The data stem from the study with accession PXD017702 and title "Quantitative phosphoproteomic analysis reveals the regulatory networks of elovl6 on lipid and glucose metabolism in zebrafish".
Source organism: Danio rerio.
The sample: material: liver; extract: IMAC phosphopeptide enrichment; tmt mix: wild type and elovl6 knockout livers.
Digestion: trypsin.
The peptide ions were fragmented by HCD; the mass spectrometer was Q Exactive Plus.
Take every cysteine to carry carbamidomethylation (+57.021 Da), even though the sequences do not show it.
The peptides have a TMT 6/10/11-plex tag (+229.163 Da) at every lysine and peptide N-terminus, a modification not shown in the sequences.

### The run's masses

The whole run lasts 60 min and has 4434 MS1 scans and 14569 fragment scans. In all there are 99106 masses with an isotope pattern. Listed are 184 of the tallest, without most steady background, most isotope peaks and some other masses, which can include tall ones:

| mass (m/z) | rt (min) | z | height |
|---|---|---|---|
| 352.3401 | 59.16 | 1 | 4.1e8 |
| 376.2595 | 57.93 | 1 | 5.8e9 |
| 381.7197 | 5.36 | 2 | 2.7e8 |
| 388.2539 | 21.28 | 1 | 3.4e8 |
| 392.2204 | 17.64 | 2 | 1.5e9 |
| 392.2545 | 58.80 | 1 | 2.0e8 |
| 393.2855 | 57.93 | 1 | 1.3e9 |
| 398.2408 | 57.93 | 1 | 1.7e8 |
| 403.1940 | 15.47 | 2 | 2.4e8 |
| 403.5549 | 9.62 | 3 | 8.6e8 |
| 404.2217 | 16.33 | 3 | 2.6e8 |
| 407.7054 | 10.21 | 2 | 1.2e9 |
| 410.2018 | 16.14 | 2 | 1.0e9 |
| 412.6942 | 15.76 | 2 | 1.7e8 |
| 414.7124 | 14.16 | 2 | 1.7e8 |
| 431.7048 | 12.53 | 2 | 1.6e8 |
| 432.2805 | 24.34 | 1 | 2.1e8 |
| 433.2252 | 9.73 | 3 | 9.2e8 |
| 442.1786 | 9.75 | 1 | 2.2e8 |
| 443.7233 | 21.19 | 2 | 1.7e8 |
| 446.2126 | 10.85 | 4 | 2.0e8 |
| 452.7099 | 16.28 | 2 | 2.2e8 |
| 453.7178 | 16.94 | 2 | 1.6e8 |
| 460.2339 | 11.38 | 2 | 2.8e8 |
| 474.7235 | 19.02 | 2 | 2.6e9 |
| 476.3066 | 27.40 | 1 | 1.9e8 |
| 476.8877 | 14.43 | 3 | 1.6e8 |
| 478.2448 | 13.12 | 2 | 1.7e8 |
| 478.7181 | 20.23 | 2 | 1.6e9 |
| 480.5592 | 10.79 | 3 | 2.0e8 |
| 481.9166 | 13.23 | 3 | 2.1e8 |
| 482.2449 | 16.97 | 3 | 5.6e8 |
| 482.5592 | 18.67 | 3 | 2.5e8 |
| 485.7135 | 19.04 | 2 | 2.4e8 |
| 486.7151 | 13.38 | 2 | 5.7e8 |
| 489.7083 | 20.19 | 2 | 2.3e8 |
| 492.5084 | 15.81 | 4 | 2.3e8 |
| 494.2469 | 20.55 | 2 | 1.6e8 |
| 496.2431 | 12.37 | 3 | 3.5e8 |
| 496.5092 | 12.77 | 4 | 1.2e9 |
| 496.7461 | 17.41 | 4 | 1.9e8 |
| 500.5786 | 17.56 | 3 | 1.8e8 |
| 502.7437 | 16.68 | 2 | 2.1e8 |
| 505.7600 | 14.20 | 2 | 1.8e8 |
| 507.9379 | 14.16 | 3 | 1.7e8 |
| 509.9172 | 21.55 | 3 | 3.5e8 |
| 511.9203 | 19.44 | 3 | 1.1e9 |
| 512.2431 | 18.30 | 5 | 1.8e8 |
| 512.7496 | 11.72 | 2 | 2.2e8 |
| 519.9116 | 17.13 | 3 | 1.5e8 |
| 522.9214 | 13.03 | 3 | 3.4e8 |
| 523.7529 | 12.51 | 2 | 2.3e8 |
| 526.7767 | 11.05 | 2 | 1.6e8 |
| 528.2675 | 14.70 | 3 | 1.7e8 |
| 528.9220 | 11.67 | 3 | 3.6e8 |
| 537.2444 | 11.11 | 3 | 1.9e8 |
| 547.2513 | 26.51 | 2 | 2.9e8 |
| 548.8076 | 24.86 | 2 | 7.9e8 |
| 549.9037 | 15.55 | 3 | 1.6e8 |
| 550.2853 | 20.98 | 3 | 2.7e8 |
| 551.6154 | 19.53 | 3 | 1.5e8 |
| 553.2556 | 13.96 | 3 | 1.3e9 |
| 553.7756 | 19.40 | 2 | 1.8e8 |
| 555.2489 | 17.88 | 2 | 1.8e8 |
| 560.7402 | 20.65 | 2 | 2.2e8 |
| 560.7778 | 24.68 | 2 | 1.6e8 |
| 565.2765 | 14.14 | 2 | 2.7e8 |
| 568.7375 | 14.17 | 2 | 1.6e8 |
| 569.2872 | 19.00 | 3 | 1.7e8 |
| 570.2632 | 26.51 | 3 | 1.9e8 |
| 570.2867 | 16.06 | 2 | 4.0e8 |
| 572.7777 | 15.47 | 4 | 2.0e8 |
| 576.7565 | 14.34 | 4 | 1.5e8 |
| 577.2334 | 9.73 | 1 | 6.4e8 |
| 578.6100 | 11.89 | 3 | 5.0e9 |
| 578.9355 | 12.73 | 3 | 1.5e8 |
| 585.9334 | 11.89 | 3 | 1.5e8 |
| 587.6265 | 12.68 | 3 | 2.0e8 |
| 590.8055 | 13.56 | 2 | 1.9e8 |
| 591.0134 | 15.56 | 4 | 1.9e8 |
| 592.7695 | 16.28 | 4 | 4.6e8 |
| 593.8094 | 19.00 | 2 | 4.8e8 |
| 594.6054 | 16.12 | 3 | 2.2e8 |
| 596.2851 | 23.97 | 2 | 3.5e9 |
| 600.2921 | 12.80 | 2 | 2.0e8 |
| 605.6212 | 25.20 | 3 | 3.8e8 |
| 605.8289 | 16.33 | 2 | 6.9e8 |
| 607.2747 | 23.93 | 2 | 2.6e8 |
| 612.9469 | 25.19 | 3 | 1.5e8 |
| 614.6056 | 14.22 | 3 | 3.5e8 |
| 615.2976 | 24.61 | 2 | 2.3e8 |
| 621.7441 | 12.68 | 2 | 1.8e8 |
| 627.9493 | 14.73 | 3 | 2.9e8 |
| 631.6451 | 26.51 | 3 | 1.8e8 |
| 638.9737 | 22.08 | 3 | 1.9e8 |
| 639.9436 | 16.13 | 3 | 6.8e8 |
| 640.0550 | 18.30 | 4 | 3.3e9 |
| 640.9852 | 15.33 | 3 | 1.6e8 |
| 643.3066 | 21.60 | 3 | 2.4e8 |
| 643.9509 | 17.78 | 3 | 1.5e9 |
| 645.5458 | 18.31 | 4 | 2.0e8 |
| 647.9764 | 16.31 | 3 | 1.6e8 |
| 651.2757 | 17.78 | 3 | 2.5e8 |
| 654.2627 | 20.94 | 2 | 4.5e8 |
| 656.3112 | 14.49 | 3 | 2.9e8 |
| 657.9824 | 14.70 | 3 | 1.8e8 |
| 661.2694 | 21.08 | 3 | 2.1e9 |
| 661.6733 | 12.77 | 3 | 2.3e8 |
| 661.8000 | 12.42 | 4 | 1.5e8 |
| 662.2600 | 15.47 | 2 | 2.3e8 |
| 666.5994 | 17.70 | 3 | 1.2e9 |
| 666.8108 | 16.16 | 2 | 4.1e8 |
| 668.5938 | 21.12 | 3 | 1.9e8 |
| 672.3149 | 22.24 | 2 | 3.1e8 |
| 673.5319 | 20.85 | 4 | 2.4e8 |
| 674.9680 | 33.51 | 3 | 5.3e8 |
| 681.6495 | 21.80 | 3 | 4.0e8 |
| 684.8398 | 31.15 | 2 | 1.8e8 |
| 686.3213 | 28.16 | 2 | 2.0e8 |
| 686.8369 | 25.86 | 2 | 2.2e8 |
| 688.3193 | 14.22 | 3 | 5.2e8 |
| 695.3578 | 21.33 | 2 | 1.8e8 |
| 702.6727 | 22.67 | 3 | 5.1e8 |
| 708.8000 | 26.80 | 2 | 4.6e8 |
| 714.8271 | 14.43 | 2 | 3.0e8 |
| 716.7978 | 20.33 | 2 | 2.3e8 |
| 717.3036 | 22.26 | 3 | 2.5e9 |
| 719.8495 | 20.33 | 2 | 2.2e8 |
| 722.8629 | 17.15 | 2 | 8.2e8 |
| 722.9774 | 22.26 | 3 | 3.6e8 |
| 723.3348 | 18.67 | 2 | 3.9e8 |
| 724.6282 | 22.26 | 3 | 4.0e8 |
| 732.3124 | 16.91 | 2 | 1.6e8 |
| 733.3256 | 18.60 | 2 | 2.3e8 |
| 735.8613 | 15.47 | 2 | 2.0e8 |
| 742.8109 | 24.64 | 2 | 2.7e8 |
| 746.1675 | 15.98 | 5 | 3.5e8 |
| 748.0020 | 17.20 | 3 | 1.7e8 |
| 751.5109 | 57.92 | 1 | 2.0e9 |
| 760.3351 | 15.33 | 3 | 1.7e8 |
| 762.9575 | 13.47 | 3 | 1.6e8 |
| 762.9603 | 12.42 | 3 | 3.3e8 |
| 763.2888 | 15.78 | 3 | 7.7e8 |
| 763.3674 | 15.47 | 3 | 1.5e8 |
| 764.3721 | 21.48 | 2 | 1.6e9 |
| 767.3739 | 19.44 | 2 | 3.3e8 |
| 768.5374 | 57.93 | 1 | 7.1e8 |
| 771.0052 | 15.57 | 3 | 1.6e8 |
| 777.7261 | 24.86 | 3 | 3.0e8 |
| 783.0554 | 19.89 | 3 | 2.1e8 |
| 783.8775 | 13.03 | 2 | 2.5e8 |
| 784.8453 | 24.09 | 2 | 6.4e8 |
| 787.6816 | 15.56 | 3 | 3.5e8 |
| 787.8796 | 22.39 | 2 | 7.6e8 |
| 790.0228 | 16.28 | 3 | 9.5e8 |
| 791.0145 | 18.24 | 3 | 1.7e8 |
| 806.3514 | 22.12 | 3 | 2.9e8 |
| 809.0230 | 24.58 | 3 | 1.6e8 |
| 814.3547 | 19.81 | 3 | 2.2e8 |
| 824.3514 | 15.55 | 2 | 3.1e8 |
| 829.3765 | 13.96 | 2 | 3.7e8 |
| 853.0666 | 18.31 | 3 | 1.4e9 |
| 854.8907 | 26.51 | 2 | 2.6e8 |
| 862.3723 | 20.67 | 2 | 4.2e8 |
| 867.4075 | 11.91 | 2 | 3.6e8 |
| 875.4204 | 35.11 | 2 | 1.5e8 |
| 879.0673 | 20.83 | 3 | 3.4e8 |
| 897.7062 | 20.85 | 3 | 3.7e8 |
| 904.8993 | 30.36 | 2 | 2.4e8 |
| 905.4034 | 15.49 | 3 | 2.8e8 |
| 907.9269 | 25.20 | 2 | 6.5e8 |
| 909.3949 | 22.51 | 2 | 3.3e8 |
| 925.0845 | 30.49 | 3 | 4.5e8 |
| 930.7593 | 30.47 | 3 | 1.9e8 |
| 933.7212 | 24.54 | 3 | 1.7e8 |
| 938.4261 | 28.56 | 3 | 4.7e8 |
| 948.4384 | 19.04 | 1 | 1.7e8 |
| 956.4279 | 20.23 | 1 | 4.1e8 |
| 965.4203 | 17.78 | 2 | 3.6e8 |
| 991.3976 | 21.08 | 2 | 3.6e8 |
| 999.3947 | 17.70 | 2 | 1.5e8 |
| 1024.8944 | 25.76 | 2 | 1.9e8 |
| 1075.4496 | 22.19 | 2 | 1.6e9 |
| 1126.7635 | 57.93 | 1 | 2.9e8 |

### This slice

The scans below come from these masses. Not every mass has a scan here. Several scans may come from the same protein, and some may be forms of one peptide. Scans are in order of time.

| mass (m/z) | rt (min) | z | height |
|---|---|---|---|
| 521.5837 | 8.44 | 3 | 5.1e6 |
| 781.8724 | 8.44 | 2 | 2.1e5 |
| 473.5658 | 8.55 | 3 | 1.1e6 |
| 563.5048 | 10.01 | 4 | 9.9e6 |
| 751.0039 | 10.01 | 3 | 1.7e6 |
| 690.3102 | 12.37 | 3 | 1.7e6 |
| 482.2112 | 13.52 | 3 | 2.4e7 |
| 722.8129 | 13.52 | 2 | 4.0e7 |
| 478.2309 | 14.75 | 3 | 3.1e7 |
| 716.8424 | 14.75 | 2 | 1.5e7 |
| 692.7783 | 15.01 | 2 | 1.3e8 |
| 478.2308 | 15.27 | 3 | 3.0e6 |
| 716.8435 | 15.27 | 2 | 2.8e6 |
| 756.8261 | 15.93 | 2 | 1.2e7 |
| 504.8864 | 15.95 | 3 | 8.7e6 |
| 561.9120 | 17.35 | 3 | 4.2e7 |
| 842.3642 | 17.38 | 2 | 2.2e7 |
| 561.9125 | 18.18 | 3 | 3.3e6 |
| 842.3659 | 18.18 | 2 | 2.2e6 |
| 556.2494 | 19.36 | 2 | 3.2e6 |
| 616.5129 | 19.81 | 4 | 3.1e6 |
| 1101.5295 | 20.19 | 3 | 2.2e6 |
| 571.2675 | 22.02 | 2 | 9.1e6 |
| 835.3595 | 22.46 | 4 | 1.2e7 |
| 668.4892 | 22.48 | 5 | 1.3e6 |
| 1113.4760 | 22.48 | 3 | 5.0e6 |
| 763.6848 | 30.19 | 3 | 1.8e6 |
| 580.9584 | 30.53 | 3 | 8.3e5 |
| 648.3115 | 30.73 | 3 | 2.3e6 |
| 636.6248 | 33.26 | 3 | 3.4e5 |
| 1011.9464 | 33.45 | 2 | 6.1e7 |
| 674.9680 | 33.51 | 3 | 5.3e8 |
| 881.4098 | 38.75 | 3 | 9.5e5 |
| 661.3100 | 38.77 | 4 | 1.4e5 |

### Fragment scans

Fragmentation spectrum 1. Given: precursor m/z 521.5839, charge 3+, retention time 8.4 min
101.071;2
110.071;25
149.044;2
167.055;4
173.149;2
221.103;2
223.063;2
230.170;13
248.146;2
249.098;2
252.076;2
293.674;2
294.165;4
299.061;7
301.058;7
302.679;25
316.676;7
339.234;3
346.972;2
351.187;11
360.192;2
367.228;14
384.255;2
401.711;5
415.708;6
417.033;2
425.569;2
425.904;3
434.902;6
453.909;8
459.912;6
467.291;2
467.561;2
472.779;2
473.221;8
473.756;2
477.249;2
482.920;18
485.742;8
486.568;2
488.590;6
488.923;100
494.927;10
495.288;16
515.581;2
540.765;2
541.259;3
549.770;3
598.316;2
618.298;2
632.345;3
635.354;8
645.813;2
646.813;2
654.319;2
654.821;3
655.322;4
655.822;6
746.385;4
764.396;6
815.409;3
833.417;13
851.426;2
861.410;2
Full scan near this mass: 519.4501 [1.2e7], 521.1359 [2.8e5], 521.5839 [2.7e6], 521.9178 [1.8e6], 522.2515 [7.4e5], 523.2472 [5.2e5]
Candidate: HQHS[Phospho]EDKGS [highly likely]
Source protein: Phosphatidate cytidylyltransferase (cds2, Q7SXP9)
Assigned peaks: y4 = 635.354 | y5 = 764.396 | b1 = 367.228 | b2 = 495.288 | b2^2+ = 248.146 | b3 = 632.345 | b3^2+ = 316.676 | y5-H2O = 746.385 | y6-H3PO4 = 833.417 | y7-H3PO4^2+ = 485.742 | y8-H3PO4^2+ = 549.770 | b4-H3PO4^2+ = 351.187 | b5-H3PO4^2+ = 415.708 | b6-H3PO4^2+ = 473.221 | a1 = 339.234 | a2 = 467.291 | parent-H3PO4^3+ = 488.923 | parent-H2O^3+ = 515.581 | Imm-Q = 101.071 | Imm-H = 110.071 | intact tag = 230.170

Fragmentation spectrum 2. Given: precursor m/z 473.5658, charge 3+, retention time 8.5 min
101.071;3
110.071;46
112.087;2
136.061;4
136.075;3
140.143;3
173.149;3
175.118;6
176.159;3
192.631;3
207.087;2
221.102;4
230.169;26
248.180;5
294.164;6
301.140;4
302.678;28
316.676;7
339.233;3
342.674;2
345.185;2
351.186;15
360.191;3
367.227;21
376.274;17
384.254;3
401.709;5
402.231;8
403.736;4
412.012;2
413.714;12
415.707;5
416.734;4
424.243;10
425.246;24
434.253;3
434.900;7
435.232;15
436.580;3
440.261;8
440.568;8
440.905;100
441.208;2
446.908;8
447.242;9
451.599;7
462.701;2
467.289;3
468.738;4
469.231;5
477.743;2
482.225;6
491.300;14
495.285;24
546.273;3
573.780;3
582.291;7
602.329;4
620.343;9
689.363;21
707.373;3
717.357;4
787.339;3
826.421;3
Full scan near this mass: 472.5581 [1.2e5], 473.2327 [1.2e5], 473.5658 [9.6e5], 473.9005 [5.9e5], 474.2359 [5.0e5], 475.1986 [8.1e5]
Relative to scan 1, the neutral mass is about 144.05 Da lighter. Shared peaks include scan 1's b1, b2 and b3^2+. Moved by the same mass: that scan's y4 to 491.300 (y2 here), y5 to 620.343 (y3 here).
Candidate: HQHS[Phospho]EDK [almost certain]
Source protein: Phosphatidate cytidylyltransferase (cds2, Q7SXP9)
Assigned peaks: y1 = 376.274 | y2 = 491.300 | y3 = 620.343 | y4 = 787.339 | y5^2+ = 462.701 | b1 = 367.227 | b2 = 495.285 | b3^2+ = 316.676 | y3-H2O = 602.329 | y4-H3PO4 = 689.363 | y4-H3PO4^2+ = 345.185 | y5-H3PO4 = 826.421 | y5-H3PO4^2+ = 413.714 | y6-H3PO4^2+ = 477.743 | b4-H3PO4^2+ = 351.186 | b5-H3PO4^2+ = 415.707 | a1 = 339.233 | a2 = 467.289 | parent-H3PO4^3+ = 440.905 | Imm-Q = 101.071 | Imm-H = 110.071 | intact tag = 230.169

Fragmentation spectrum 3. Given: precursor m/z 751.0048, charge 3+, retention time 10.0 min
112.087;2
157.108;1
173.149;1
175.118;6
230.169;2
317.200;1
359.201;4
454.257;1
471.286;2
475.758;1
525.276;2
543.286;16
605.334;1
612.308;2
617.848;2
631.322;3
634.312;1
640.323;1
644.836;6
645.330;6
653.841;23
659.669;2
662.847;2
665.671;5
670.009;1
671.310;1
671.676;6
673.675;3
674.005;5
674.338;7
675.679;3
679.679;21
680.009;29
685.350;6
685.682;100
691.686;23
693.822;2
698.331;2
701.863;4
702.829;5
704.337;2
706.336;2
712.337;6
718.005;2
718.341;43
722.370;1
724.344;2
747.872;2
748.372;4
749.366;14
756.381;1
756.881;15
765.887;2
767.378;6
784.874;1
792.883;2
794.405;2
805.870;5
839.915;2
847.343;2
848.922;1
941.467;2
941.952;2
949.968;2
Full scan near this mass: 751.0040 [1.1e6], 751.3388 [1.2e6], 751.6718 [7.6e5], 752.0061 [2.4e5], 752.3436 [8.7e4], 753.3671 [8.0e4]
Candidate: SHS[Phospho]RDRLQDHS[Phospho]PSPSR [highly likely]
Source protein: Tight junction protein ZO-2b isoform X1 (tjp2b, A0AB32U188)
Assigned peaks: y1 = 175.118 | y3 = 359.201 | y5 = 543.286 | y7 = 847.343 | b1 = 317.200 | b2 = 454.257 | b9^2+ = 702.829 | y1-H2O = 157.108 | y5-H2O = 525.276 | y6-H3PO4 = 612.308 | y7-H3PO4 = 749.366 | y11-H3PO4^2+ = 631.322 | y11-H2O^2+ = 671.310 | b5-H3PO4 = 794.405 | b6-H3PO4^2+ = 475.758 | b9-H3PO4^2+ = 653.841 | b9-H2O^2+ = 693.822 | b10-H3PO4^2+ = 722.370 | b11-H3PO4^2+ = 805.870 | parent-H3PO4^3+ = 718.341 | Imm-R-NH3 = 112.087 | intact tag = 230.169

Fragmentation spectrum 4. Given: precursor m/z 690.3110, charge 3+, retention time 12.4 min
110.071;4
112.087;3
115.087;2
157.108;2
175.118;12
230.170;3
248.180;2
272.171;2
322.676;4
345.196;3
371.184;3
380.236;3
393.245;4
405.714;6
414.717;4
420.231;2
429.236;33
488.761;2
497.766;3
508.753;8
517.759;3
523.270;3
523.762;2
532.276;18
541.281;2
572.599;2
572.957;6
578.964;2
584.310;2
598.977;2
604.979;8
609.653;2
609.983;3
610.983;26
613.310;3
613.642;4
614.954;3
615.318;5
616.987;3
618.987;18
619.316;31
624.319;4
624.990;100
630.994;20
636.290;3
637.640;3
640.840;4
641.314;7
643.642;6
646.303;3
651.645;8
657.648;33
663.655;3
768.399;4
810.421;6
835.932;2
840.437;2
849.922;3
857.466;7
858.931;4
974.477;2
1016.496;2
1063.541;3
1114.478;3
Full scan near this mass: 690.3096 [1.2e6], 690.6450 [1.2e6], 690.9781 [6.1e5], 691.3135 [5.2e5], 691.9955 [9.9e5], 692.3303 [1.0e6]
Candidate: DRLQDHS[Phospho]PS[Phospho]PSRER [more likely than not]; else DRLQDHS[Phospho]PSPS[Phospho]RER [less likely]
Positional isomers that this scan does not fully resolve.
Source protein: Tight junction protein ZO-2b isoform X1 (tjp2b, A0AB32U188)
Assigned peaks under the best match: y1 = 175.118 | y5^2+ = 322.676 | b1 = 345.196 | b5 = 857.466 | b5^2+ = 429.236 | b6^2+ = 497.766 | y1-H2O = 157.108 | y7-H3PO4 = 810.421 | y7-H3PO4^2+ = 405.714 | y9-H3PO4 = 1114.478 | b5-NH3 = 840.437 | b5-H2O^2+ = 420.231 | b6-H2O^2+ = 488.761 | b7-H3PO4 = 1063.541 | b7-H3PO4^2+ = 532.276 | parent-H3PO4^3+ = 657.648 | Imm-H = 110.071 | Imm-R-NH3 = 112.087 | intact tag = 230.170

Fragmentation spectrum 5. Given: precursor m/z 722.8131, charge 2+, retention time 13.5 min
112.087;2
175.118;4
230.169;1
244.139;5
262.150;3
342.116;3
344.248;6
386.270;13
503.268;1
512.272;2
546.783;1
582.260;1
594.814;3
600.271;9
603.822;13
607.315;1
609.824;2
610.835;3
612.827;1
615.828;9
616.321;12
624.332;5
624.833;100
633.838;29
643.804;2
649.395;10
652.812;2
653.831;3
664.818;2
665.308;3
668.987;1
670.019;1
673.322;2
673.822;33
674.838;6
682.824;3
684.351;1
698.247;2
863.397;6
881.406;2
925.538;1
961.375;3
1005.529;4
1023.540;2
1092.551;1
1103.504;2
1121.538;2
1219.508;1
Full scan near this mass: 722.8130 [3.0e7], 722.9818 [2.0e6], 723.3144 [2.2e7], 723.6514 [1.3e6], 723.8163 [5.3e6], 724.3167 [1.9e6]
Candidate: RPPS[Phospho]PSGDS[Phospho]R [highly likely]
Source protein: Tight junction protein ZO-2b isoform X1 (tjp2b, A0AB32U188)
Assigned peaks: y1 = 175.118 | y2 = 342.116 | y6 = 698.247 | b1 = 386.270 | b8 = 1103.504 | y2-H3PO4 = 244.139 | y6-H3PO4 = 600.271 | y9-H3PO4 = 961.375 | b4-H3PO4 = 649.395 | b8-H3PO4 = 1005.529 | b8-H3PO4^2+ = 503.268 | parent-H3PO4^2+ = 673.822 | Imm-R-NH3 = 112.087 | intact tag = 230.169

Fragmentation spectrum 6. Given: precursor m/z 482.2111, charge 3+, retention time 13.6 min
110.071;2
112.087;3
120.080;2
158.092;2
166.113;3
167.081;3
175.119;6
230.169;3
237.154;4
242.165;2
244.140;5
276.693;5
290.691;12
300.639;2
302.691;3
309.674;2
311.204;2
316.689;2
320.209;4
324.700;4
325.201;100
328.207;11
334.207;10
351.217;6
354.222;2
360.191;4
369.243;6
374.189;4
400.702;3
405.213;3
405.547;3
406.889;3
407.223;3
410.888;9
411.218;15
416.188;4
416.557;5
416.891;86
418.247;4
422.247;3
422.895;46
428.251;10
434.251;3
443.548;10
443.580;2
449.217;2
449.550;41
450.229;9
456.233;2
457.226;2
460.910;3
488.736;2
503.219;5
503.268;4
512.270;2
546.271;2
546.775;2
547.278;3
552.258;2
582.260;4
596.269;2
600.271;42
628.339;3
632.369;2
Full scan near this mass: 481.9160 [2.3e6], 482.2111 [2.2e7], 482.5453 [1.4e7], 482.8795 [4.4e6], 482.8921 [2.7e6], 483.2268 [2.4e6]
Candidate: RPPS[Phospho]PSGDS[Phospho]R [almost certain]
Source protein: Tight junction protein ZO-2b isoform X1 (tjp2b, A0AB32U188)
Assigned peaks: y1 = 175.119 | b2^2+ = 242.165 | b3^2+ = 290.691 | b4^2+ = 374.189 | b8^2+ = 552.258 | y1-NH3 = 158.092 | y2-H3PO4 = 244.140 | y4-H3PO4 = 416.188 | y5-H3PO4 = 503.219 | y6-H3PO4 = 600.271 | y6-H3PO4^2+ = 300.639 | b4-H3PO4^2+ = 325.201 | b6-H2O^2+ = 457.226 | b8-H3PO4^2+ = 503.268 | parent-H3PO4^3+ = 449.550 | Imm-R-NH3 = 112.087 | intact tag = 230.169

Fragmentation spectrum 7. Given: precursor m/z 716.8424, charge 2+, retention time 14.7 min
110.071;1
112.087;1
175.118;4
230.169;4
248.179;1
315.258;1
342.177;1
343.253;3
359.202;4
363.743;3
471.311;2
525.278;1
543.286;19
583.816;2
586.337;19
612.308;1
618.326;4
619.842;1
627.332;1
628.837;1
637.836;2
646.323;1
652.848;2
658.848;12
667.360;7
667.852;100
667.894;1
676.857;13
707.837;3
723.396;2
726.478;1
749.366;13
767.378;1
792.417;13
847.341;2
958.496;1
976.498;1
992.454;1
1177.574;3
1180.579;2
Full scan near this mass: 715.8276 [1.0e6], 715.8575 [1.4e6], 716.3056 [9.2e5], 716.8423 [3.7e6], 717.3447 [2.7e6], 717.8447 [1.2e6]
Compared with scan 3, this peptide measures about 818.32 Da lighter. The peaks in common include that scan's y1, y3, y5 and y7.
Candidate: LQDHS[Phospho]PSPSR [almost certain]
Source protein: Tight junction protein ZO-2b isoform X1 (tjp2b, A0AB32U188)
Assigned peaks: y1 = 175.118 | y3 = 359.202 | y5 = 543.286 | y7 = 847.341 | b1 = 343.253 | b2 = 471.311 | b3 = 586.337 | b4 = 723.396 | y3-NH3 = 342.177 | y5-H2O = 525.278 | y6-H3PO4 = 612.308 | y7-H3PO4 = 749.366 | y9-H3PO4 = 992.454 | b5-H3PO4 = 792.417 | b7-H3PO4 = 976.498 | a1 = 315.258 | parent-H3PO4^2+ = 667.852 | parent-H2O^2+ = 707.837 | Imm-H = 110.071 | Imm-R-NH3 = 112.087 | intact tag = 230.169

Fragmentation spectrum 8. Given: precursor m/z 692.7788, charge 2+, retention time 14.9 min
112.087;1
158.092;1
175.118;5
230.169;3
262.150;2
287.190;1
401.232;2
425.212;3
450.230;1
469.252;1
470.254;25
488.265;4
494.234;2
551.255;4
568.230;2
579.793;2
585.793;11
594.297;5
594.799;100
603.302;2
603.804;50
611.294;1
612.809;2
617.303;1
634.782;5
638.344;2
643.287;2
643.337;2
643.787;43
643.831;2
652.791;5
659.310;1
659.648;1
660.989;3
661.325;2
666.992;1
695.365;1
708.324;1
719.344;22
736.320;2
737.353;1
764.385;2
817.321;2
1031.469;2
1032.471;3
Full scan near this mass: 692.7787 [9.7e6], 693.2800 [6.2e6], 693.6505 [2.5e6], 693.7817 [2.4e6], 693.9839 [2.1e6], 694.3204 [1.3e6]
Candidate: GGGS[Phospho]PAGS[Phospho]YSR [almost certain]
Source protein: Tight junction protein ZO-2b isoform X1 (tjp2b, A0AB32U188)
Assigned peaks: y1 = 175.118 | y2 = 262.150 | y3 = 425.212 | y7 = 817.321 | b1 = 287.190 | b3 = 401.232 | b4 = 568.230 | b6 = 736.320 | y1-NH3 = 158.092 | y4-H3PO4 = 494.234 | y5-H3PO4 = 551.255 | y7-H3PO4 = 719.344 | b4-H3PO4 = 470.254 | b6-H3PO4 = 638.344 | b7-H3PO4 = 695.365 | a6 = 708.324 | parent-H3PO4^2+ = 643.787 | Imm-R-NH3 = 112.087 | intact tag = 230.169

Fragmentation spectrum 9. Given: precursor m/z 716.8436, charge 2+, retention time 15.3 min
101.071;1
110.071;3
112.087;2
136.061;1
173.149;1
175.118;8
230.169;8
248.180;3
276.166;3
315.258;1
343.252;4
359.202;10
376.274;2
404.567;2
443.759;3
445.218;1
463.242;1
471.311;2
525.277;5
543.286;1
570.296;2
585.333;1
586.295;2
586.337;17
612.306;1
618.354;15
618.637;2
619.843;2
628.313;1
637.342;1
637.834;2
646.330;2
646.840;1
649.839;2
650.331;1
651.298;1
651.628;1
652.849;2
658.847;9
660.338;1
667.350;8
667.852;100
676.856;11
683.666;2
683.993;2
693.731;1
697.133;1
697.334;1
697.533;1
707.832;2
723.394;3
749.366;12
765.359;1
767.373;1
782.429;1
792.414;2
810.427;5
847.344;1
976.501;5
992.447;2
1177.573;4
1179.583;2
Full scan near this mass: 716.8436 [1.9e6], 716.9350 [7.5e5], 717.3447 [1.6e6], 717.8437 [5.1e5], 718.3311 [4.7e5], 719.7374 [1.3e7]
The same precursor as scan 7. A modification may sit on another residue here, which would move the fragments between the two sites. Shared peaks include scan 7's b1, b2, b3, b4, y1, y3 and y7.
Candidate: LQDHSPS[Phospho]PSR [highly likely]; else LQDHS[Phospho]PSPSR [less likely]
Positional isomers that this scan does not fully resolve.
Source protein: Tight junction protein ZO-2b isoform X1 (tjp2b, A0AB32U188)
Assigned peaks under the best match: y1 = 175.118 | y3 = 359.202 | y7 = 847.344 | b1 = 343.252 | b2 = 471.311 | b3 = 586.337 | b4 = 723.394 | b5 = 810.427 | y5-H3PO4 = 525.277 | y6-H3PO4 = 612.306 | y7-H3PO4 = 749.366 | y9-H3PO4 = 992.447 | b5-H2O = 792.414 | b7-H3PO4 = 976.501 | a1 = 315.258 | a5 = 782.429 | parent-H3PO4^2+ = 667.852 | parent-H2O^2+ = 707.832 | Imm-Q = 101.071 | Imm-H = 110.071 | Imm-R-NH3 = 112.087 | intact tag = 230.169

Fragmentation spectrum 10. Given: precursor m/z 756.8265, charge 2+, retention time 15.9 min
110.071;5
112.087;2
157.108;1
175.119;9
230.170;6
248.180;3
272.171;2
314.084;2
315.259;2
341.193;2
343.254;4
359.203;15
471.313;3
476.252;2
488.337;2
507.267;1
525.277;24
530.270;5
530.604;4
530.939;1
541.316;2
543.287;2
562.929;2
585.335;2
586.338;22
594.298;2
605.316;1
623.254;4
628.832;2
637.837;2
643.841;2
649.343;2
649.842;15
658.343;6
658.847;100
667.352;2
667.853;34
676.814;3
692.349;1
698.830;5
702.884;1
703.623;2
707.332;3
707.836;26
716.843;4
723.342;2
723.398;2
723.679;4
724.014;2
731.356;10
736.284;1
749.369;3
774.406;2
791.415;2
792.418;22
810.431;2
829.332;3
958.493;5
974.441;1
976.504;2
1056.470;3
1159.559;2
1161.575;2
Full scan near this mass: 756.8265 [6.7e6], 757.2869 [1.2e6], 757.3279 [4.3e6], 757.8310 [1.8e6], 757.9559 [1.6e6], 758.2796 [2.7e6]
Relative to scan 9, the neutral mass is about 79.97 Da heavier. Recurring here: that scan's b1, b2, b3, b4, y1 and y3.
Candidate: LQDHS[Phospho]PS[Phospho]PSR [highly likely]; else LQDHS[Phospho]PSPS[Phospho]R [less likely]
Positional isomers that this scan does not fully resolve.
Source protein: Tight junction protein ZO-2b isoform X1 (tjp2b, A0AB32U188)
Assigned peaks under the best match: y1 = 175.119 | y3 = 359.203 | y5 = 623.254 | b1 = 343.254 | b2 = 471.313 | b3 = 586.338 | b4 = 723.398 | y1-H2O = 157.108 | y3-H2O = 341.193 | y5-H3PO4 = 525.277 | y7-H3PO4 = 829.332 | b5-H3PO4 = 792.418 | b7-H3PO4 = 1056.470 | a1 = 315.259 | parent-H3PO4^2+ = 707.836 | Imm-H = 110.071 | Imm-R-NH3 = 112.087 | intact tag = 230.170

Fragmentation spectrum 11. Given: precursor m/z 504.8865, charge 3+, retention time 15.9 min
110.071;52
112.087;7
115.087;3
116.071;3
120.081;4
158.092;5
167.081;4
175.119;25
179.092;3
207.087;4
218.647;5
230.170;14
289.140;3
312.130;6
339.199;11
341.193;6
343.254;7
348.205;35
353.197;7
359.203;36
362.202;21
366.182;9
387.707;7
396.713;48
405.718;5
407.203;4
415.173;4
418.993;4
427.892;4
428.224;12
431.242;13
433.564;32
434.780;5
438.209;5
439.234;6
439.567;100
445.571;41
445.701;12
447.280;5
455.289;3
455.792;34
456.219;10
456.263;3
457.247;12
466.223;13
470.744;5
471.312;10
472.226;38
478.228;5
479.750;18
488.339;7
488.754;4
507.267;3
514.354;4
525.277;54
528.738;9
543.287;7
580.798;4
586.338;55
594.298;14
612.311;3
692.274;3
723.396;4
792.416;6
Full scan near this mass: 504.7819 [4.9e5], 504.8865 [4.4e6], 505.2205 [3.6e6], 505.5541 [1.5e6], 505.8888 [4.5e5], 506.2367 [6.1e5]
Same neutral mass as scan 10, in a different charge state and at about the same time. The peaks in common include scan 10's b1, b2, b3, b4, y1 and y3.
Candidate: LQDHS[Phospho]PS[Phospho]PSR [almost certain]
Source protein: Tight junction protein ZO-2b isoform X1 (tjp2b, A0AB32U188)
Assigned peaks: y1 = 175.119 | y3 = 359.203 | y5^2+ = 312.130 | b1 = 343.254 | b2 = 471.312 | b3 = 586.338 | b4 = 723.396 | b4^2+ = 362.202 | b5^2+ = 445.701 | y1-NH3 = 158.092 | y3-H2O = 341.193 | y4-H3PO4 = 428.224 | y5-H3PO4 = 525.277 | y6-H3PO4 = 692.274 | y7-H3PO4^2+ = 415.173 | b4-H2O^2+ = 353.197 | b5-H3PO4 = 792.416 | b5-H3PO4^2+ = 396.713 | b7-H3PO4^2+ = 528.738 | parent-H3PO4^3+ = 472.226 | Imm-H = 110.071 | Imm-R-NH3 = 112.087 | intact tag = 230.170

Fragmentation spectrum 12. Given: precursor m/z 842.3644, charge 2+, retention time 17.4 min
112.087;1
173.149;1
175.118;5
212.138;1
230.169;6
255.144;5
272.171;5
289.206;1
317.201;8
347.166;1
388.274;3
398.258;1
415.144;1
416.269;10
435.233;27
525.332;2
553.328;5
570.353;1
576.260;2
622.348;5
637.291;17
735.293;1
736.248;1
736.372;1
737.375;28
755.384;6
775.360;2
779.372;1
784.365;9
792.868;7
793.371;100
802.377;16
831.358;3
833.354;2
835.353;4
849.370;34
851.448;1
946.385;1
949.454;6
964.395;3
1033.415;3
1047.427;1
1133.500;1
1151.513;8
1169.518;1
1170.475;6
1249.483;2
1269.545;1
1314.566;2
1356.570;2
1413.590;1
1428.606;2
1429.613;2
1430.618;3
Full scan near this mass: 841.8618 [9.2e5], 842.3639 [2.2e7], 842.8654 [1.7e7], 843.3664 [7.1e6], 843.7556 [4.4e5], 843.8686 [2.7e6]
Candidate: SVHS[Phospho]DPDSDYPR [almost certain]
Source protein: Tight junction protein ZO-2b isoform X1 (tjp2b, A0AB32U188)
Assigned peaks: y1 = 175.118 | y2 = 272.171 | y3 = 435.233 | y5 = 637.291 | y7 = 849.370 | y8 = 964.395 | b1 = 317.201 | b2 = 416.269 | b3 = 553.328 | b5 = 835.353 | b7 = 1047.427 | b9 = 1249.483 | y2-NH3 = 255.144 | y6-NH3 = 735.293 | y7-H2O = 831.358 | y8-H2O = 946.385 | y9-H3PO4 = 1033.415 | y10-H3PO4 = 1170.475 | y11-H3PO4 = 1269.545 | b2-H2O = 398.258 | b4-H3PO4 = 622.348 | b5-H3PO4 = 737.375 | b7-H3PO4 = 949.454 | b9-H3PO4 = 1151.513 | b9-H3PO4^2+ = 576.260 | b10-H3PO4 = 1314.566 | a1 = 289.206 | a2 = 388.274 | a3 = 525.332 | parent-H3PO4^2+ = 793.371 | parent-H2O^2+ = 833.354 | internal DPDS = 415.144 | Imm-R-NH3 = 112.087 | intact tag = 230.169

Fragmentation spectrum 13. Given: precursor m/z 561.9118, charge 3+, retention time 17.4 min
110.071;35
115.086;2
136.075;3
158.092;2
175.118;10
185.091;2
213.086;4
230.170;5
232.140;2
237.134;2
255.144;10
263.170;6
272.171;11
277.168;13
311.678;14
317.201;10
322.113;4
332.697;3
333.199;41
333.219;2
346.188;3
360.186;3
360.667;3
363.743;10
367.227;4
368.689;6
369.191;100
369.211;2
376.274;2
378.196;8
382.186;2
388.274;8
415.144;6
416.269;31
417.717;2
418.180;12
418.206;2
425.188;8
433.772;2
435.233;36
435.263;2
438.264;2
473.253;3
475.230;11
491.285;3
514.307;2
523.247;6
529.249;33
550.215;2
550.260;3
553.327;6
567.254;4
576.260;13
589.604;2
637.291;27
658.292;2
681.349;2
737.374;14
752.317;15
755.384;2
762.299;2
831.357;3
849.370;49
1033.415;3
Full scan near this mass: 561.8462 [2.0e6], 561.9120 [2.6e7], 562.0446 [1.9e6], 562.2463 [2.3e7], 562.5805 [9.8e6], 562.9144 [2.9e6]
The same neutral mass as scan 12, in a different charge state and at about the same time. The peaks in common include scan 12's b1, b2, b3, y1, y2, y3, y5 and y7.
Candidate: SVHS[Phospho]DPDSDYPR [almost certain]
Source protein: Tight junction protein ZO-2b isoform X1 (tjp2b, A0AB32U188)
Assigned peaks: y1 = 175.118 | y2 = 272.171 | y3 = 435.233 | y4 = 550.260 | y5 = 637.291 | y6 = 752.317 | y7 = 849.370 | y7^2+ = 425.188 | b1 = 317.201 | b2 = 416.269 | b3 = 553.327 | b3^2+ = 277.168 | b4^2+ = 360.667 | b5^2+ = 418.180 | y1-NH3 = 158.092 | y2-NH3 = 255.144 | y3-NH3 = 418.206 | y7-H2O = 831.357 | y9-H3PO4 = 1033.415 | b4-H3PO4^2+ = 311.678 | b5-H3PO4 = 737.374 | b5-H3PO4^2+ = 369.191 | b6-H3PO4^2+ = 417.717 | b7-H3PO4^2+ = 475.230 | b9-H3PO4^2+ = 576.260 | a2 = 388.274 | parent-H3PO4^3+ = 529.249 | internal DP-CO = 185.091 | internal DP = 213.086 | internal VH = 237.134 | internal DPDS = 415.144 | Imm-H = 110.071 | Imm-Y = 136.075 | intact tag = 230.170

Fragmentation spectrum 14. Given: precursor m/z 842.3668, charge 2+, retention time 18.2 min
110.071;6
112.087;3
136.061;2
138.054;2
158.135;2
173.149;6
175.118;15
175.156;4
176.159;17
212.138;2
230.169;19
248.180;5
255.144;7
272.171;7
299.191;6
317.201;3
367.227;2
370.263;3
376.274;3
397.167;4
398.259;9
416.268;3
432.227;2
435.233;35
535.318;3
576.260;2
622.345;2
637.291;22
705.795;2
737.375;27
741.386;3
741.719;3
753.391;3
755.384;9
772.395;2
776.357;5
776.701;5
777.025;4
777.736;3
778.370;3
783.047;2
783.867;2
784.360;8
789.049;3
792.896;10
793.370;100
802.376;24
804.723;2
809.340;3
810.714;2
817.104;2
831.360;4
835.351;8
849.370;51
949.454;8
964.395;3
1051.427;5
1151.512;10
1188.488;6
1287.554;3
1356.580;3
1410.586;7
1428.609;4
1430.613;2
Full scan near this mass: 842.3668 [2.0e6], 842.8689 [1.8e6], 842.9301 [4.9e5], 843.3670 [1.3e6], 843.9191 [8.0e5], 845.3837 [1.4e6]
The same precursor as scan 12. A modification may sit on another residue here, which would move the fragments between the two sites. Recurring here: scan 12's b5, y1, y2, y3, y5, y7 and y8.
Candidate: S[Phospho]VHSDPDSDYPR [almost certain]
Source protein: Tight junction protein ZO-2b isoform X1 (tjp2b, A0AB32U188)
Assigned peaks: y1 = 175.118 | y2 = 272.171 | y3 = 435.233 | y5 = 637.291 | y7 = 849.370 | y8 = 964.395 | y9 = 1051.427 | y10 = 1188.488 | y11 = 1287.554 | b1 = 397.167 | b5 = 835.351 | y2-NH3 = 255.144 | y7-H2O = 831.360 | b2-H3PO4 = 398.259 | b3-H3PO4 = 535.318 | b4-H3PO4 = 622.345 | b5-H3PO4 = 737.375 | b7-H3PO4 = 949.454 | b9-H3PO4 = 1151.512 | b9-H3PO4^2+ = 576.260 | parent-H3PO4^2+ = 793.370 | Imm-H = 110.071 | Imm-R-NH3 = 112.087 | intact tag = 230.169

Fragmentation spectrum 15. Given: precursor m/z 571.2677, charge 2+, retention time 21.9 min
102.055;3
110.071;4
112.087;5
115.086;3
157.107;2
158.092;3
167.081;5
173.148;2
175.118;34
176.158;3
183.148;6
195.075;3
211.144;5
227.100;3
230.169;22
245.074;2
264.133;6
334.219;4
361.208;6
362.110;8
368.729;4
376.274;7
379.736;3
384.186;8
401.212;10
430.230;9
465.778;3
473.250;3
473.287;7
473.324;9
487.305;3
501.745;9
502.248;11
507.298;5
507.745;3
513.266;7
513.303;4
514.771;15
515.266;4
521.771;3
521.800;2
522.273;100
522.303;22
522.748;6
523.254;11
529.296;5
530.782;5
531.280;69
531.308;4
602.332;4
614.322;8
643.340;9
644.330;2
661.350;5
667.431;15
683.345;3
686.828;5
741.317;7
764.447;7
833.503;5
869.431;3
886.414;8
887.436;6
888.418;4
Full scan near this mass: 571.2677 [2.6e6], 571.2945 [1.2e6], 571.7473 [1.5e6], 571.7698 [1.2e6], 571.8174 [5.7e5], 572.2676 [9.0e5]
Candidate: MS[Phospho]VNPER [almost certain]
Source protein: Caveolae-associated protein 1b (cavin1b, A6NA21)
Assigned peaks: y1 = 175.118 | y3 = 401.212 | y5 = 614.322 | b1 = 361.208 | b4 = 741.317 | y1-H2O = 157.107 | y1-NH3 = 158.092 | y3-NH3 = 384.186 | y6-H3PO4 = 683.345 | b2-H3PO4 = 430.230 | b3-H3PO4 = 529.296 | b4-H3PO4 = 643.340 | b6-H3PO4 = 869.431 | parent-H3PO4^2+ = 522.273 | Imm-E = 102.055 | Imm-R-NH3 = 112.087 | intact tag = 230.169

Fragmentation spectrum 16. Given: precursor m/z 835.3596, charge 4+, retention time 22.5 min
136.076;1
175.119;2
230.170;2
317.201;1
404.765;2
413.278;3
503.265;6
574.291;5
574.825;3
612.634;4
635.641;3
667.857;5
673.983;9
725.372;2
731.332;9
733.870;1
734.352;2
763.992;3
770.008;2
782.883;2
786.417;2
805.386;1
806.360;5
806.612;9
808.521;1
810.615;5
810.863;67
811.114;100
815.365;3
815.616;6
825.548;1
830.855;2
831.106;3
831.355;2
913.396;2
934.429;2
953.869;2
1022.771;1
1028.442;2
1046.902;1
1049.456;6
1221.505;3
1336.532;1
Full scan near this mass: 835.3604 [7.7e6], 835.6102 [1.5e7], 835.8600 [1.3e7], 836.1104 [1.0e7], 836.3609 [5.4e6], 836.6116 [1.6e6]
Candidate: SADGSSAEDGDDS[Phospho]DRDDGEYCPPVKR [almost certain]
Source protein: Ran-binding protein 3 (ranbp3b, Q6PCR4)
Assigned peaks: y1 = 175.119 | y5 = 825.548 | y5^2+ = 413.278 | y7^2+ = 574.825 | y9^2+ = 667.857 | y10^2+ = 725.372 | y11^2+ = 782.883 | y12^3+ = 574.291 | y13^3+ = 612.634 | y17^3+ = 763.992 | b1 = 317.201 | b3 = 503.265 | b6 = 734.352 | b7 = 805.386 | b8 = 934.429 | b9 = 1049.456 | b11 = 1221.505 | b12 = 1336.532 | y5-NH3 = 808.521 | y5-NH3^2+ = 404.765 | b17-H3PO4^2+ = 953.869 | b19-H3PO4^2+ = 1046.902 | parent-H3PO4^4+ = 810.863 | parent-H2O^4+ = 830.855 | parent-NH3^4+ = 831.106 | Imm-Y = 136.076 | intact tag = 230.170 | parent-H3PO4^4+ iso1 = 811.114 | parent-NH3^4+ iso1 = 831.355

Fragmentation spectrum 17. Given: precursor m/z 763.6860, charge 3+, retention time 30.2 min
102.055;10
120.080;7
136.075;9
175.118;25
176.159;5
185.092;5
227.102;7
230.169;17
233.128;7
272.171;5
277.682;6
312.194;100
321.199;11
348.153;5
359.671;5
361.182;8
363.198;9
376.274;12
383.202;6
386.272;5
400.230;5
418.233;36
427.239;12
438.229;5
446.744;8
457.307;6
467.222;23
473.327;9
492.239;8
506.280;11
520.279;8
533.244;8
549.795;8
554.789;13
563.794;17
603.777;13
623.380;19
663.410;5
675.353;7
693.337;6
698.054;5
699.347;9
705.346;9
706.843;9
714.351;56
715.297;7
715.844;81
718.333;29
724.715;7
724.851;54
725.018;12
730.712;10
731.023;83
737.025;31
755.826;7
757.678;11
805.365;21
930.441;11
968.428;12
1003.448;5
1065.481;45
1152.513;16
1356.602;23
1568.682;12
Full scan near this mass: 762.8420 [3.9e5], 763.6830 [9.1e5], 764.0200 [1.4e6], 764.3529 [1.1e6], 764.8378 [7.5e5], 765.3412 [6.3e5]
Candidate: RAPS[Phospho]PDGFSPYSPEETSR [almost certain]
Source protein: Mitogen-activated protein kinase kinase kinase 1 (map3k1, A0A8M2B1Q9)
Assigned peaks: y1 = 175.118 | y3 = 363.198 | y4 = 492.239 | y6 = 718.333 | y6^2+ = 359.671 | y7 = 805.365 | y8 = 968.428 | y9 = 1065.481 | y9^2+ = 533.244 | y10 = 1152.513 | y12 = 1356.602 | y14 = 1568.682 | b1 = 386.272 | b2 = 457.307 | b3^2+ = 277.682 | b4^2+ = 361.182 | b6^2+ = 467.222 | b4-H3PO4 = 623.380 | b4-H3PO4^2+ = 312.194 | b6-H3PO4^2+ = 418.233 | b7-H3PO4^2+ = 446.744 | b8-H3PO4^2+ = 520.279 | b9-H3PO4^2+ = 563.794 | b9-H2O^2+ = 603.777 | parent-H3PO4^3+ = 731.023 | parent-H2O^3+ = 757.678 | internal SP = 185.092 | internal PE = 227.102 | internal SPY = 348.153 | Imm-E = 102.055 | Imm-F = 120.080 | Imm-Y = 136.075 | intact tag = 230.169

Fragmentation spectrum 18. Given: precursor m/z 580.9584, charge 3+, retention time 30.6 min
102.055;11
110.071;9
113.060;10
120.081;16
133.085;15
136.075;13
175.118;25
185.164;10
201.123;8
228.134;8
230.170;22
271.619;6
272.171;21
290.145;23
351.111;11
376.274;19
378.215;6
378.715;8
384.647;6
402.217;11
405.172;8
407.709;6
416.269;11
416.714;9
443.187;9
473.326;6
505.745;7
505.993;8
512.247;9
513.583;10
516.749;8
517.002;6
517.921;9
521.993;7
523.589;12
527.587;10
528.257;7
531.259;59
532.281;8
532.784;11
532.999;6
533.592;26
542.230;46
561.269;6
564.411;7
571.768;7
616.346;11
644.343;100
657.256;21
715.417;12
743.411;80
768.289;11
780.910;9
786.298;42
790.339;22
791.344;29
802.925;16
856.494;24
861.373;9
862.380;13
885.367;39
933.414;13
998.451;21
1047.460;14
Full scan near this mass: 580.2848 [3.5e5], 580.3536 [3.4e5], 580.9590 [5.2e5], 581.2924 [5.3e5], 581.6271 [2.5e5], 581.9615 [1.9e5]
Candidate: GDELVLVEDHDRD [almost certain]
Source protein: Caveolae-associated protein 1b (cavin1b, A6NA21)
Assigned peaks: y2 = 290.145 | y3 = 405.172 | y4 = 542.230 | y4^2+ = 271.619 | y5 = 657.256 | y6 = 786.298 | y7 = 885.367 | y7^2+ = 443.187 | y8 = 998.451 | b2 = 402.217 | b3 = 531.259 | b4 = 644.343 | b5 = 743.411 | b6 = 856.494 | y6-H2O = 768.289 | y6-H2O^2+ = 384.647 | a4 = 616.346 | a5 = 715.417 | Imm-E = 102.055 | Imm-H = 110.071 | intact tag = 230.170

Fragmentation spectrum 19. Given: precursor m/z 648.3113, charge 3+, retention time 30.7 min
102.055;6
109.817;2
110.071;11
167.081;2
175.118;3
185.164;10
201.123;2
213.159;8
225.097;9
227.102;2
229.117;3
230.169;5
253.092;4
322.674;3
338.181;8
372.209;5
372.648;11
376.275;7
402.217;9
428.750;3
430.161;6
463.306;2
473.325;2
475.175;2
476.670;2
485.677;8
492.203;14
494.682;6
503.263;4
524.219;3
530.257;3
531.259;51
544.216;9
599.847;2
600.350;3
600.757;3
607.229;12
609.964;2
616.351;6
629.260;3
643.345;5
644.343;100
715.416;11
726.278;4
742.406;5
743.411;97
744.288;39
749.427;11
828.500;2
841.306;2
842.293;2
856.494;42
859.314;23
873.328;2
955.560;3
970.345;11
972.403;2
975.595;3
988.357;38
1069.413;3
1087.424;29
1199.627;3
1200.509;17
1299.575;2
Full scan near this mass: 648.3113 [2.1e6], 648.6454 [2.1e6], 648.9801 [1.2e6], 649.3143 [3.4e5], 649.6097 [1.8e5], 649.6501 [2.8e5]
Relative to scan 18, this peptide measures about 202.06 Da heavier. The peaks in common include that scan's b2, b3, b4, b5 and b6. Moved by the same mass, divided by the ion's charge: that scan's y2 to 492.203 (y4 here), y3 to 607.229 (y5 here), y4 to 744.288 (y6 here), y4^2+ to 372.648 (y6^2+ here), y5 to 859.314 (y7 here).
Candidate: GDELVLVEDHDRDSD [almost certain]
Source protein: Caveolae-associated protein 1b (cavin1b, A6NA21)
Assigned peaks: y4 = 492.203 | y5 = 607.229 | y6 = 744.288 | y6^2+ = 372.648 | y7 = 859.314 | y7^2+ = 430.161 | y8 = 988.357 | y8^2+ = 494.682 | y9 = 1087.424 | y9^2+ = 544.216 | y10 = 1200.509 | y10^2+ = 600.757 | y11 = 1299.575 | b2 = 402.217 | b3 = 531.259 | b4 = 644.343 | b5 = 743.411 | b6 = 856.494 | b7 = 955.560 | b9 = 1199.627 | y4-NH3 = 475.175 | y6-H2O = 726.278 | y7-H2O = 841.306 | y7-NH3 = 842.293 | y8-H2O = 970.345 | y8-H2O^2+ = 485.677 | y9-H2O = 1069.413 | a3 = 503.263 | a4 = 616.351 | a5 = 715.416 | a6 = 828.500 | internal LV-CO = 185.164 | internal VE-CO = 201.123 | internal LV = 213.159 | internal DH-CO = 225.097 | internal VE = 229.117 | internal DH = 253.092 | internal DHDR = 524.219 | Imm-E = 102.055 | Imm-H = 110.071 | intact tag = 230.169

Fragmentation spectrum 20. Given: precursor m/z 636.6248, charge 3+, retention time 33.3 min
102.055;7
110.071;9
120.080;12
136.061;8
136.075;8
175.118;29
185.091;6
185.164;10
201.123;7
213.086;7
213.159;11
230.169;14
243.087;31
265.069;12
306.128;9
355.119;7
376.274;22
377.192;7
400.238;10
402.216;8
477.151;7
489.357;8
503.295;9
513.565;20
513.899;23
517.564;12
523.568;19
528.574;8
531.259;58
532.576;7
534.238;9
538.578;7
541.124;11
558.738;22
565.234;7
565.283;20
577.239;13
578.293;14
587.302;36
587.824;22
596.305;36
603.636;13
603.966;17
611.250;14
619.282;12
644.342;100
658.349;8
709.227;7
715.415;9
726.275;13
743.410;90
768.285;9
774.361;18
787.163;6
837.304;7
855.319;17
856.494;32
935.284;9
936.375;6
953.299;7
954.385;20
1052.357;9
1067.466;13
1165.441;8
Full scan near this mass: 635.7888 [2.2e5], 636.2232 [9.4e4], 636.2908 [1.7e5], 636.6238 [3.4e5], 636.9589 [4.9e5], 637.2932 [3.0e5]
Against scan 19, the neutral mass is about 35.06 Da lighter. The peaks in common include that scan's b2, b3, b4, b5 and b6. Shifted by that mass, divided by the ion's charge: scan 19's y6 to 709.227 (y5 here), y6^2+ to 355.119 (y5^2+ here), y8 to 953.299 (y7 here), y8^2+ to 477.151 (y7^2+ here), y9 to 1052.357 (y8 here).
Candidate: GDELVLVEDHDRDS[Phospho] [almost certain]
Source protein: Caveolae-associated protein 1b (cavin1b, A6NA21)
Assigned peaks: y5 = 709.227 | y5^2+ = 355.119 | y7 = 953.299 | y7^2+ = 477.151 | y8 = 1052.357 | y9 = 1165.441 | b2 = 402.216 | b3 = 531.259 | b4 = 644.342 | b5 = 743.410 | b6 = 856.494 | y5-H3PO4 = 611.250 | y5-H3PO4^2+ = 306.128 | y6-H3PO4 = 726.275 | y7-H3PO4 = 855.319 | y7-H2O = 935.284 | y8-H3PO4 = 954.385 | y9-H3PO4 = 1067.466 | y9-H3PO4^2+ = 534.238 | a5 = 715.415 | parent-H3PO4^3+ = 603.966 | internal LV-CO = 185.164 | internal LV = 213.159 | Imm-E = 102.055 | Imm-H = 110.071 | intact tag = 230.169

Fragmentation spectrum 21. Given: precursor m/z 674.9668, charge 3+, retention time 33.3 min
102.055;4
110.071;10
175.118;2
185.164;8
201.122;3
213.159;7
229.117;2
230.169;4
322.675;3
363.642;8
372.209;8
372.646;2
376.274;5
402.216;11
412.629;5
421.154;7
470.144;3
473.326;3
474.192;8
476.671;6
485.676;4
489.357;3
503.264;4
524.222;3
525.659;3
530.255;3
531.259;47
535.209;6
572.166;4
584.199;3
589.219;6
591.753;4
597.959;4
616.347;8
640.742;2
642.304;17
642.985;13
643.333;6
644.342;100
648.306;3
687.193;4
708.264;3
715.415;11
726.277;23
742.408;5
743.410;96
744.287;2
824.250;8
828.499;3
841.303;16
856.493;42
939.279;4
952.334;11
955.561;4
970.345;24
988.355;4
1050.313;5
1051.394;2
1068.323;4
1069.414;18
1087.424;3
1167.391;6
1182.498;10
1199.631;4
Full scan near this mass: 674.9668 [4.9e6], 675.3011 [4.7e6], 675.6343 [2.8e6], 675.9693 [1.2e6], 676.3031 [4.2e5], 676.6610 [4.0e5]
Relative to scan 19, the neutral mass is about 79.97 Da heavier. Shared peaks include scan 19's b2, b3, b4, b5, b6, b7 and b9. Shifted by that mass, divided by the ion's charge: that scan's y4 to 572.166, y5 to 687.193, y6 to 824.250, y6^2+ to 412.629, y7 to 939.279.
Candidate: GDELVLVEDHDRDS[Phospho]D [almost certain]
Source protein: Caveolae-associated protein 1b (cavin1b, A6NA21)
Assigned peaks: y4 = 572.166 | y5 = 687.193 | y6 = 824.250 | y6^2+ = 412.629 | y7 = 939.279 | y7^2+ = 470.144 | y8 = 1068.323 | y9 = 1167.391 | y9^2+ = 584.199 | y10^2+ = 640.742 | b2 = 402.216 | b3 = 531.259 | b4 = 644.342 | b5 = 743.410 | b6 = 856.493 | b7 = 955.561 | b9 = 1199.631 | y4-H3PO4 = 474.192 | y5-H3PO4 = 589.219 | y6-H3PO4 = 726.277 | y6-H3PO4^2+ = 363.642 | y7-H3PO4 = 841.303 | y7-H3PO4^2+ = 421.154 | y8-H3PO4 = 970.345 | y8-H2O = 1050.313 | y8-H3PO4^2+ = 485.676 | y8-H2O^2+ = 525.659 | y9-H3PO4 = 1069.414 | y9-H3PO4^2+ = 535.209 | y10-H3PO4 = 1182.498 | y10-H3PO4^2+ = 591.753 | a3 = 503.264 | a4 = 616.347 | a5 = 715.415 | a6 = 828.499 | parent-H3PO4^3+ = 642.304 | internal LV-CO = 185.164 | internal VE-CO = 201.122 | internal LV = 213.159 | internal VE = 229.117 | internal DHDR = 524.222 | Imm-E = 102.055 | Imm-H = 110.071 | intact tag = 230.169

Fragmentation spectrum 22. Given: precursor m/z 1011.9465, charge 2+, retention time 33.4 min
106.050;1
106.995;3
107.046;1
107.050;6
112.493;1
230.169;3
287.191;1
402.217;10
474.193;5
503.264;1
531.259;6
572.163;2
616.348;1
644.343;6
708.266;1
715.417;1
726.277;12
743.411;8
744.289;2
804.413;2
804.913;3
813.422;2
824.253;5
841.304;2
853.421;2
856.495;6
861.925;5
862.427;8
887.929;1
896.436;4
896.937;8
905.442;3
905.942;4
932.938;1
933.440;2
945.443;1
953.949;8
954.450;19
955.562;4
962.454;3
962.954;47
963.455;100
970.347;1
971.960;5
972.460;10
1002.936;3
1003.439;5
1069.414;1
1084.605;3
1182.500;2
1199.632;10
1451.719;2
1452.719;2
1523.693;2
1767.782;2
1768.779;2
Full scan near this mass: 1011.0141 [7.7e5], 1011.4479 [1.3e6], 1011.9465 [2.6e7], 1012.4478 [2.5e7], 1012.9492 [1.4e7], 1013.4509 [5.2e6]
The same neutral mass as scan 21, at another charge and at about the same time. Shared peaks include scan 21's b3, b4, b5, b6, b7, b9, y4 and y6.
Candidate: GDELVLVEDHDRDS[Phospho]D [almost certain]
Source protein: Caveolae-associated protein 1b (cavin1b, A6NA21)
Assigned peaks: y4 = 572.163 | y6 = 824.253 | b1 = 287.191 | b2 = 402.217 | b3 = 531.259 | b4 = 644.343 | b5 = 743.411 | b6 = 856.495 | b7 = 955.562 | b8 = 1084.605 | b9 = 1199.632 | b11 = 1451.719 | b12^2+ = 804.413 | b13^2+ = 861.925 | y4-H3PO4 = 474.193 | y6-H3PO4 = 726.277 | y7-H3PO4 = 841.304 | y8-H3PO4 = 970.347 | y9-H3PO4 = 1069.414 | y10-H3PO4 = 1182.500 | y13-H3PO4 = 1523.693 | b14-H3PO4^2+ = 896.436 | a3 = 503.264 | a4 = 616.348 | a5 = 715.417 | parent-H3PO4^2+ = 962.954 | parent-H2O^2+ = 1002.936 | parent-NH3^2+ = 1003.439 | intact tag = 230.169 | b12^2+ iso1 = 804.913 | b13^2+ iso1 = 862.427 | b14-H3PO4^2+ iso1 = 896.937 | parent-H3PO4^2+ iso1 = 963.455 | b11 iso1 = 1452.719

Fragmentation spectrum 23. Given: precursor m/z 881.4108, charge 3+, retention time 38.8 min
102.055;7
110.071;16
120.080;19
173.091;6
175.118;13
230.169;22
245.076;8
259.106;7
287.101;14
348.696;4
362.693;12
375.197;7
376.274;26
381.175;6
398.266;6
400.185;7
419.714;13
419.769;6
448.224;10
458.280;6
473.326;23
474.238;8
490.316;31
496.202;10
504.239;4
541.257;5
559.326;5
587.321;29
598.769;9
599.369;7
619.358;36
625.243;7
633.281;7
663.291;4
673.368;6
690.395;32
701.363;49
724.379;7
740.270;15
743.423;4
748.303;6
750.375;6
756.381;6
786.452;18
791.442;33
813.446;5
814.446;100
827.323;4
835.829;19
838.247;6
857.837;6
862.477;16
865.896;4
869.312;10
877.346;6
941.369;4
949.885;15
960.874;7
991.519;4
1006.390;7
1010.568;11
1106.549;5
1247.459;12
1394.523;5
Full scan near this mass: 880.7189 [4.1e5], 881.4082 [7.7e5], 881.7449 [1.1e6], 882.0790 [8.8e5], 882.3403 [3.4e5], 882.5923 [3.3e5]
Candidate: DEINLPVS[Phospho]DDEDEATAENK [almost certain]
Source protein: Caveolae-associated protein 1b (cavin1b, A6NA21)
Assigned peaks: y1 = 376.274 | y2 = 490.316 | y3 = 619.358 | y4 = 690.395 | y5 = 791.442 | y6 = 862.477 | y7 = 991.519 | y8 = 1106.549 | b2 = 474.238 | b3 = 587.321 | b4 = 701.363 | b5 = 814.446 | b7 = 1010.568 | y4-NH3 = 673.368 | y13-NH3^2+ = 857.837 | y14-H3PO4^2+ = 865.896 | a3 = 559.326 | a5 = 786.452 | internal AT = 173.091 | internal DE = 245.076 | Imm-E = 102.055 | intact tag = 230.169

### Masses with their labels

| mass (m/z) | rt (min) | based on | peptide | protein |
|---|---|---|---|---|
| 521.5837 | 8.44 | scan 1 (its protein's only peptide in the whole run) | HQHS[Phospho]EDKGS | cds2 (rests on one peptide) |
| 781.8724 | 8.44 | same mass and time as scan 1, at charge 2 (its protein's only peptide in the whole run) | HQHS[Phospho]EDKGS | cds2 (rests on one peptide) |
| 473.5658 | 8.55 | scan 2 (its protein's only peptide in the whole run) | HQHS[Phospho]EDK | cds2 (rests on one peptide) |
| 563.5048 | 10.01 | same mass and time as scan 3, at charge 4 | SHS[Phospho]RDRLQDHS[Phospho]PSPSR | tjp2b |
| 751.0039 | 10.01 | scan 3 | SHS[Phospho]RDRLQDHS[Phospho]PSPSR | tjp2b |
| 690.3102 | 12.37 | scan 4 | DRLQDHS[Phospho]PS[Phospho]PSRER (site uncertain) | tjp2b |
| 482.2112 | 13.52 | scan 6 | RPPS[Phospho]PSGDS[Phospho]R | tjp2b |
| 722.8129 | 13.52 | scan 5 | RPPS[Phospho]PSGDS[Phospho]R | tjp2b |
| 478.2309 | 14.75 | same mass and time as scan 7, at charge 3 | LQDHS[Phospho]PSPSR | tjp2b |
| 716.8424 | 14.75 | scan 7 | LQDHS[Phospho]PSPSR | tjp2b |
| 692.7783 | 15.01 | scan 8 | GGGS[Phospho]PAGS[Phospho]YSR | tjp2b |
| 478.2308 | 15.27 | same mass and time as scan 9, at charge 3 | LQDHSPS[Phospho]PSR (site uncertain) | tjp2b |
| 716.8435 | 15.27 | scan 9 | LQDHSPS[Phospho]PSR (site uncertain) | tjp2b |
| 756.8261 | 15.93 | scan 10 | LQDHS[Phospho]PS[Phospho]PSR (site uncertain) | tjp2b |
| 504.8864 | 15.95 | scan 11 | LQDHS[Phospho]PS[Phospho]PSR | tjp2b |
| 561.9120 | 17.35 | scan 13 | SVHS[Phospho]DPDSDYPR | tjp2b |
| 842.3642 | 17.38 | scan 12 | SVHS[Phospho]DPDSDYPR | tjp2b |
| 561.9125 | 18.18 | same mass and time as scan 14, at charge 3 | S[Phospho]VHSDPDSDYPR | tjp2b |
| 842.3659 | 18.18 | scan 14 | S[Phospho]VHSDPDSDYPR | tjp2b |
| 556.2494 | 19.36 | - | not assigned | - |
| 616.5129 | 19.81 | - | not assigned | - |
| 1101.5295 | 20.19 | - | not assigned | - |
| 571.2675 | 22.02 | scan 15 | MS[Phospho]VNPER | cavin1b |
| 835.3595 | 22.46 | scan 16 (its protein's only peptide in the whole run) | SADGSSAEDGDDS[Phospho]DRDDGEYCPPVKR | ranbp3b (rests on one peptide) |
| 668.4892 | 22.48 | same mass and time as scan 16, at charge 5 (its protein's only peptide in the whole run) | SADGSSAEDGDDS[Phospho]DRDDGEYCPPVKR | ranbp3b (rests on one peptide) |
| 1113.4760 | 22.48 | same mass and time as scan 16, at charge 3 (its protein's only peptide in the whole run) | SADGSSAEDGDDS[Phospho]DRDDGEYCPPVKR | ranbp3b (rests on one peptide) |
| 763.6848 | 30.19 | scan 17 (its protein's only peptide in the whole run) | RAPS[Phospho]PDGFSPYSPEETSR | map3k1 (rests on one peptide) |
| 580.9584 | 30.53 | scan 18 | GDELVLVEDHDRD | cavin1b |
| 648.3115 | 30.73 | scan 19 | GDELVLVEDHDRDSD | cavin1b |
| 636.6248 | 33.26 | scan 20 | GDELVLVEDHDRDS[Phospho] | cavin1b |
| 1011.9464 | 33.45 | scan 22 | GDELVLVEDHDRDS[Phospho]D | cavin1b |
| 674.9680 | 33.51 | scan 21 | GDELVLVEDHDRDS[Phospho]D | cavin1b |
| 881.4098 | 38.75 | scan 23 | DEINLPVS[Phospho]DDEDEATAENK | cavin1b |
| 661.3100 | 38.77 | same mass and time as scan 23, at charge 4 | DEINLPVS[Phospho]DDEDEATAENK | cavin1b |

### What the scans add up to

- Scans 1 and 2: 2 peptides of Phosphatidate cytidylyltransferase (cds2, Q7SXP9). These scans cover residues 16-24 of its 444 residues.
- Scans 3, 4, 5, 6, 7, 8, 9, 10, 11, 12, 13 and 14: 6 peptides of Tight junction protein ZO-2b isoform X1 (tjp2b, A0AB32U188). These scans cover residues 176-185, 199-210, 295-305 and 323-340 of its 1251 residues.
- Scans 15, 18, 19, 20, 21, 22 and 23: 5 peptides of Caveolae-associated protein 1b (cavin1b, A6NA21). These scans cover residues 26-44, 329-335 and 440-454 of its 454 residues.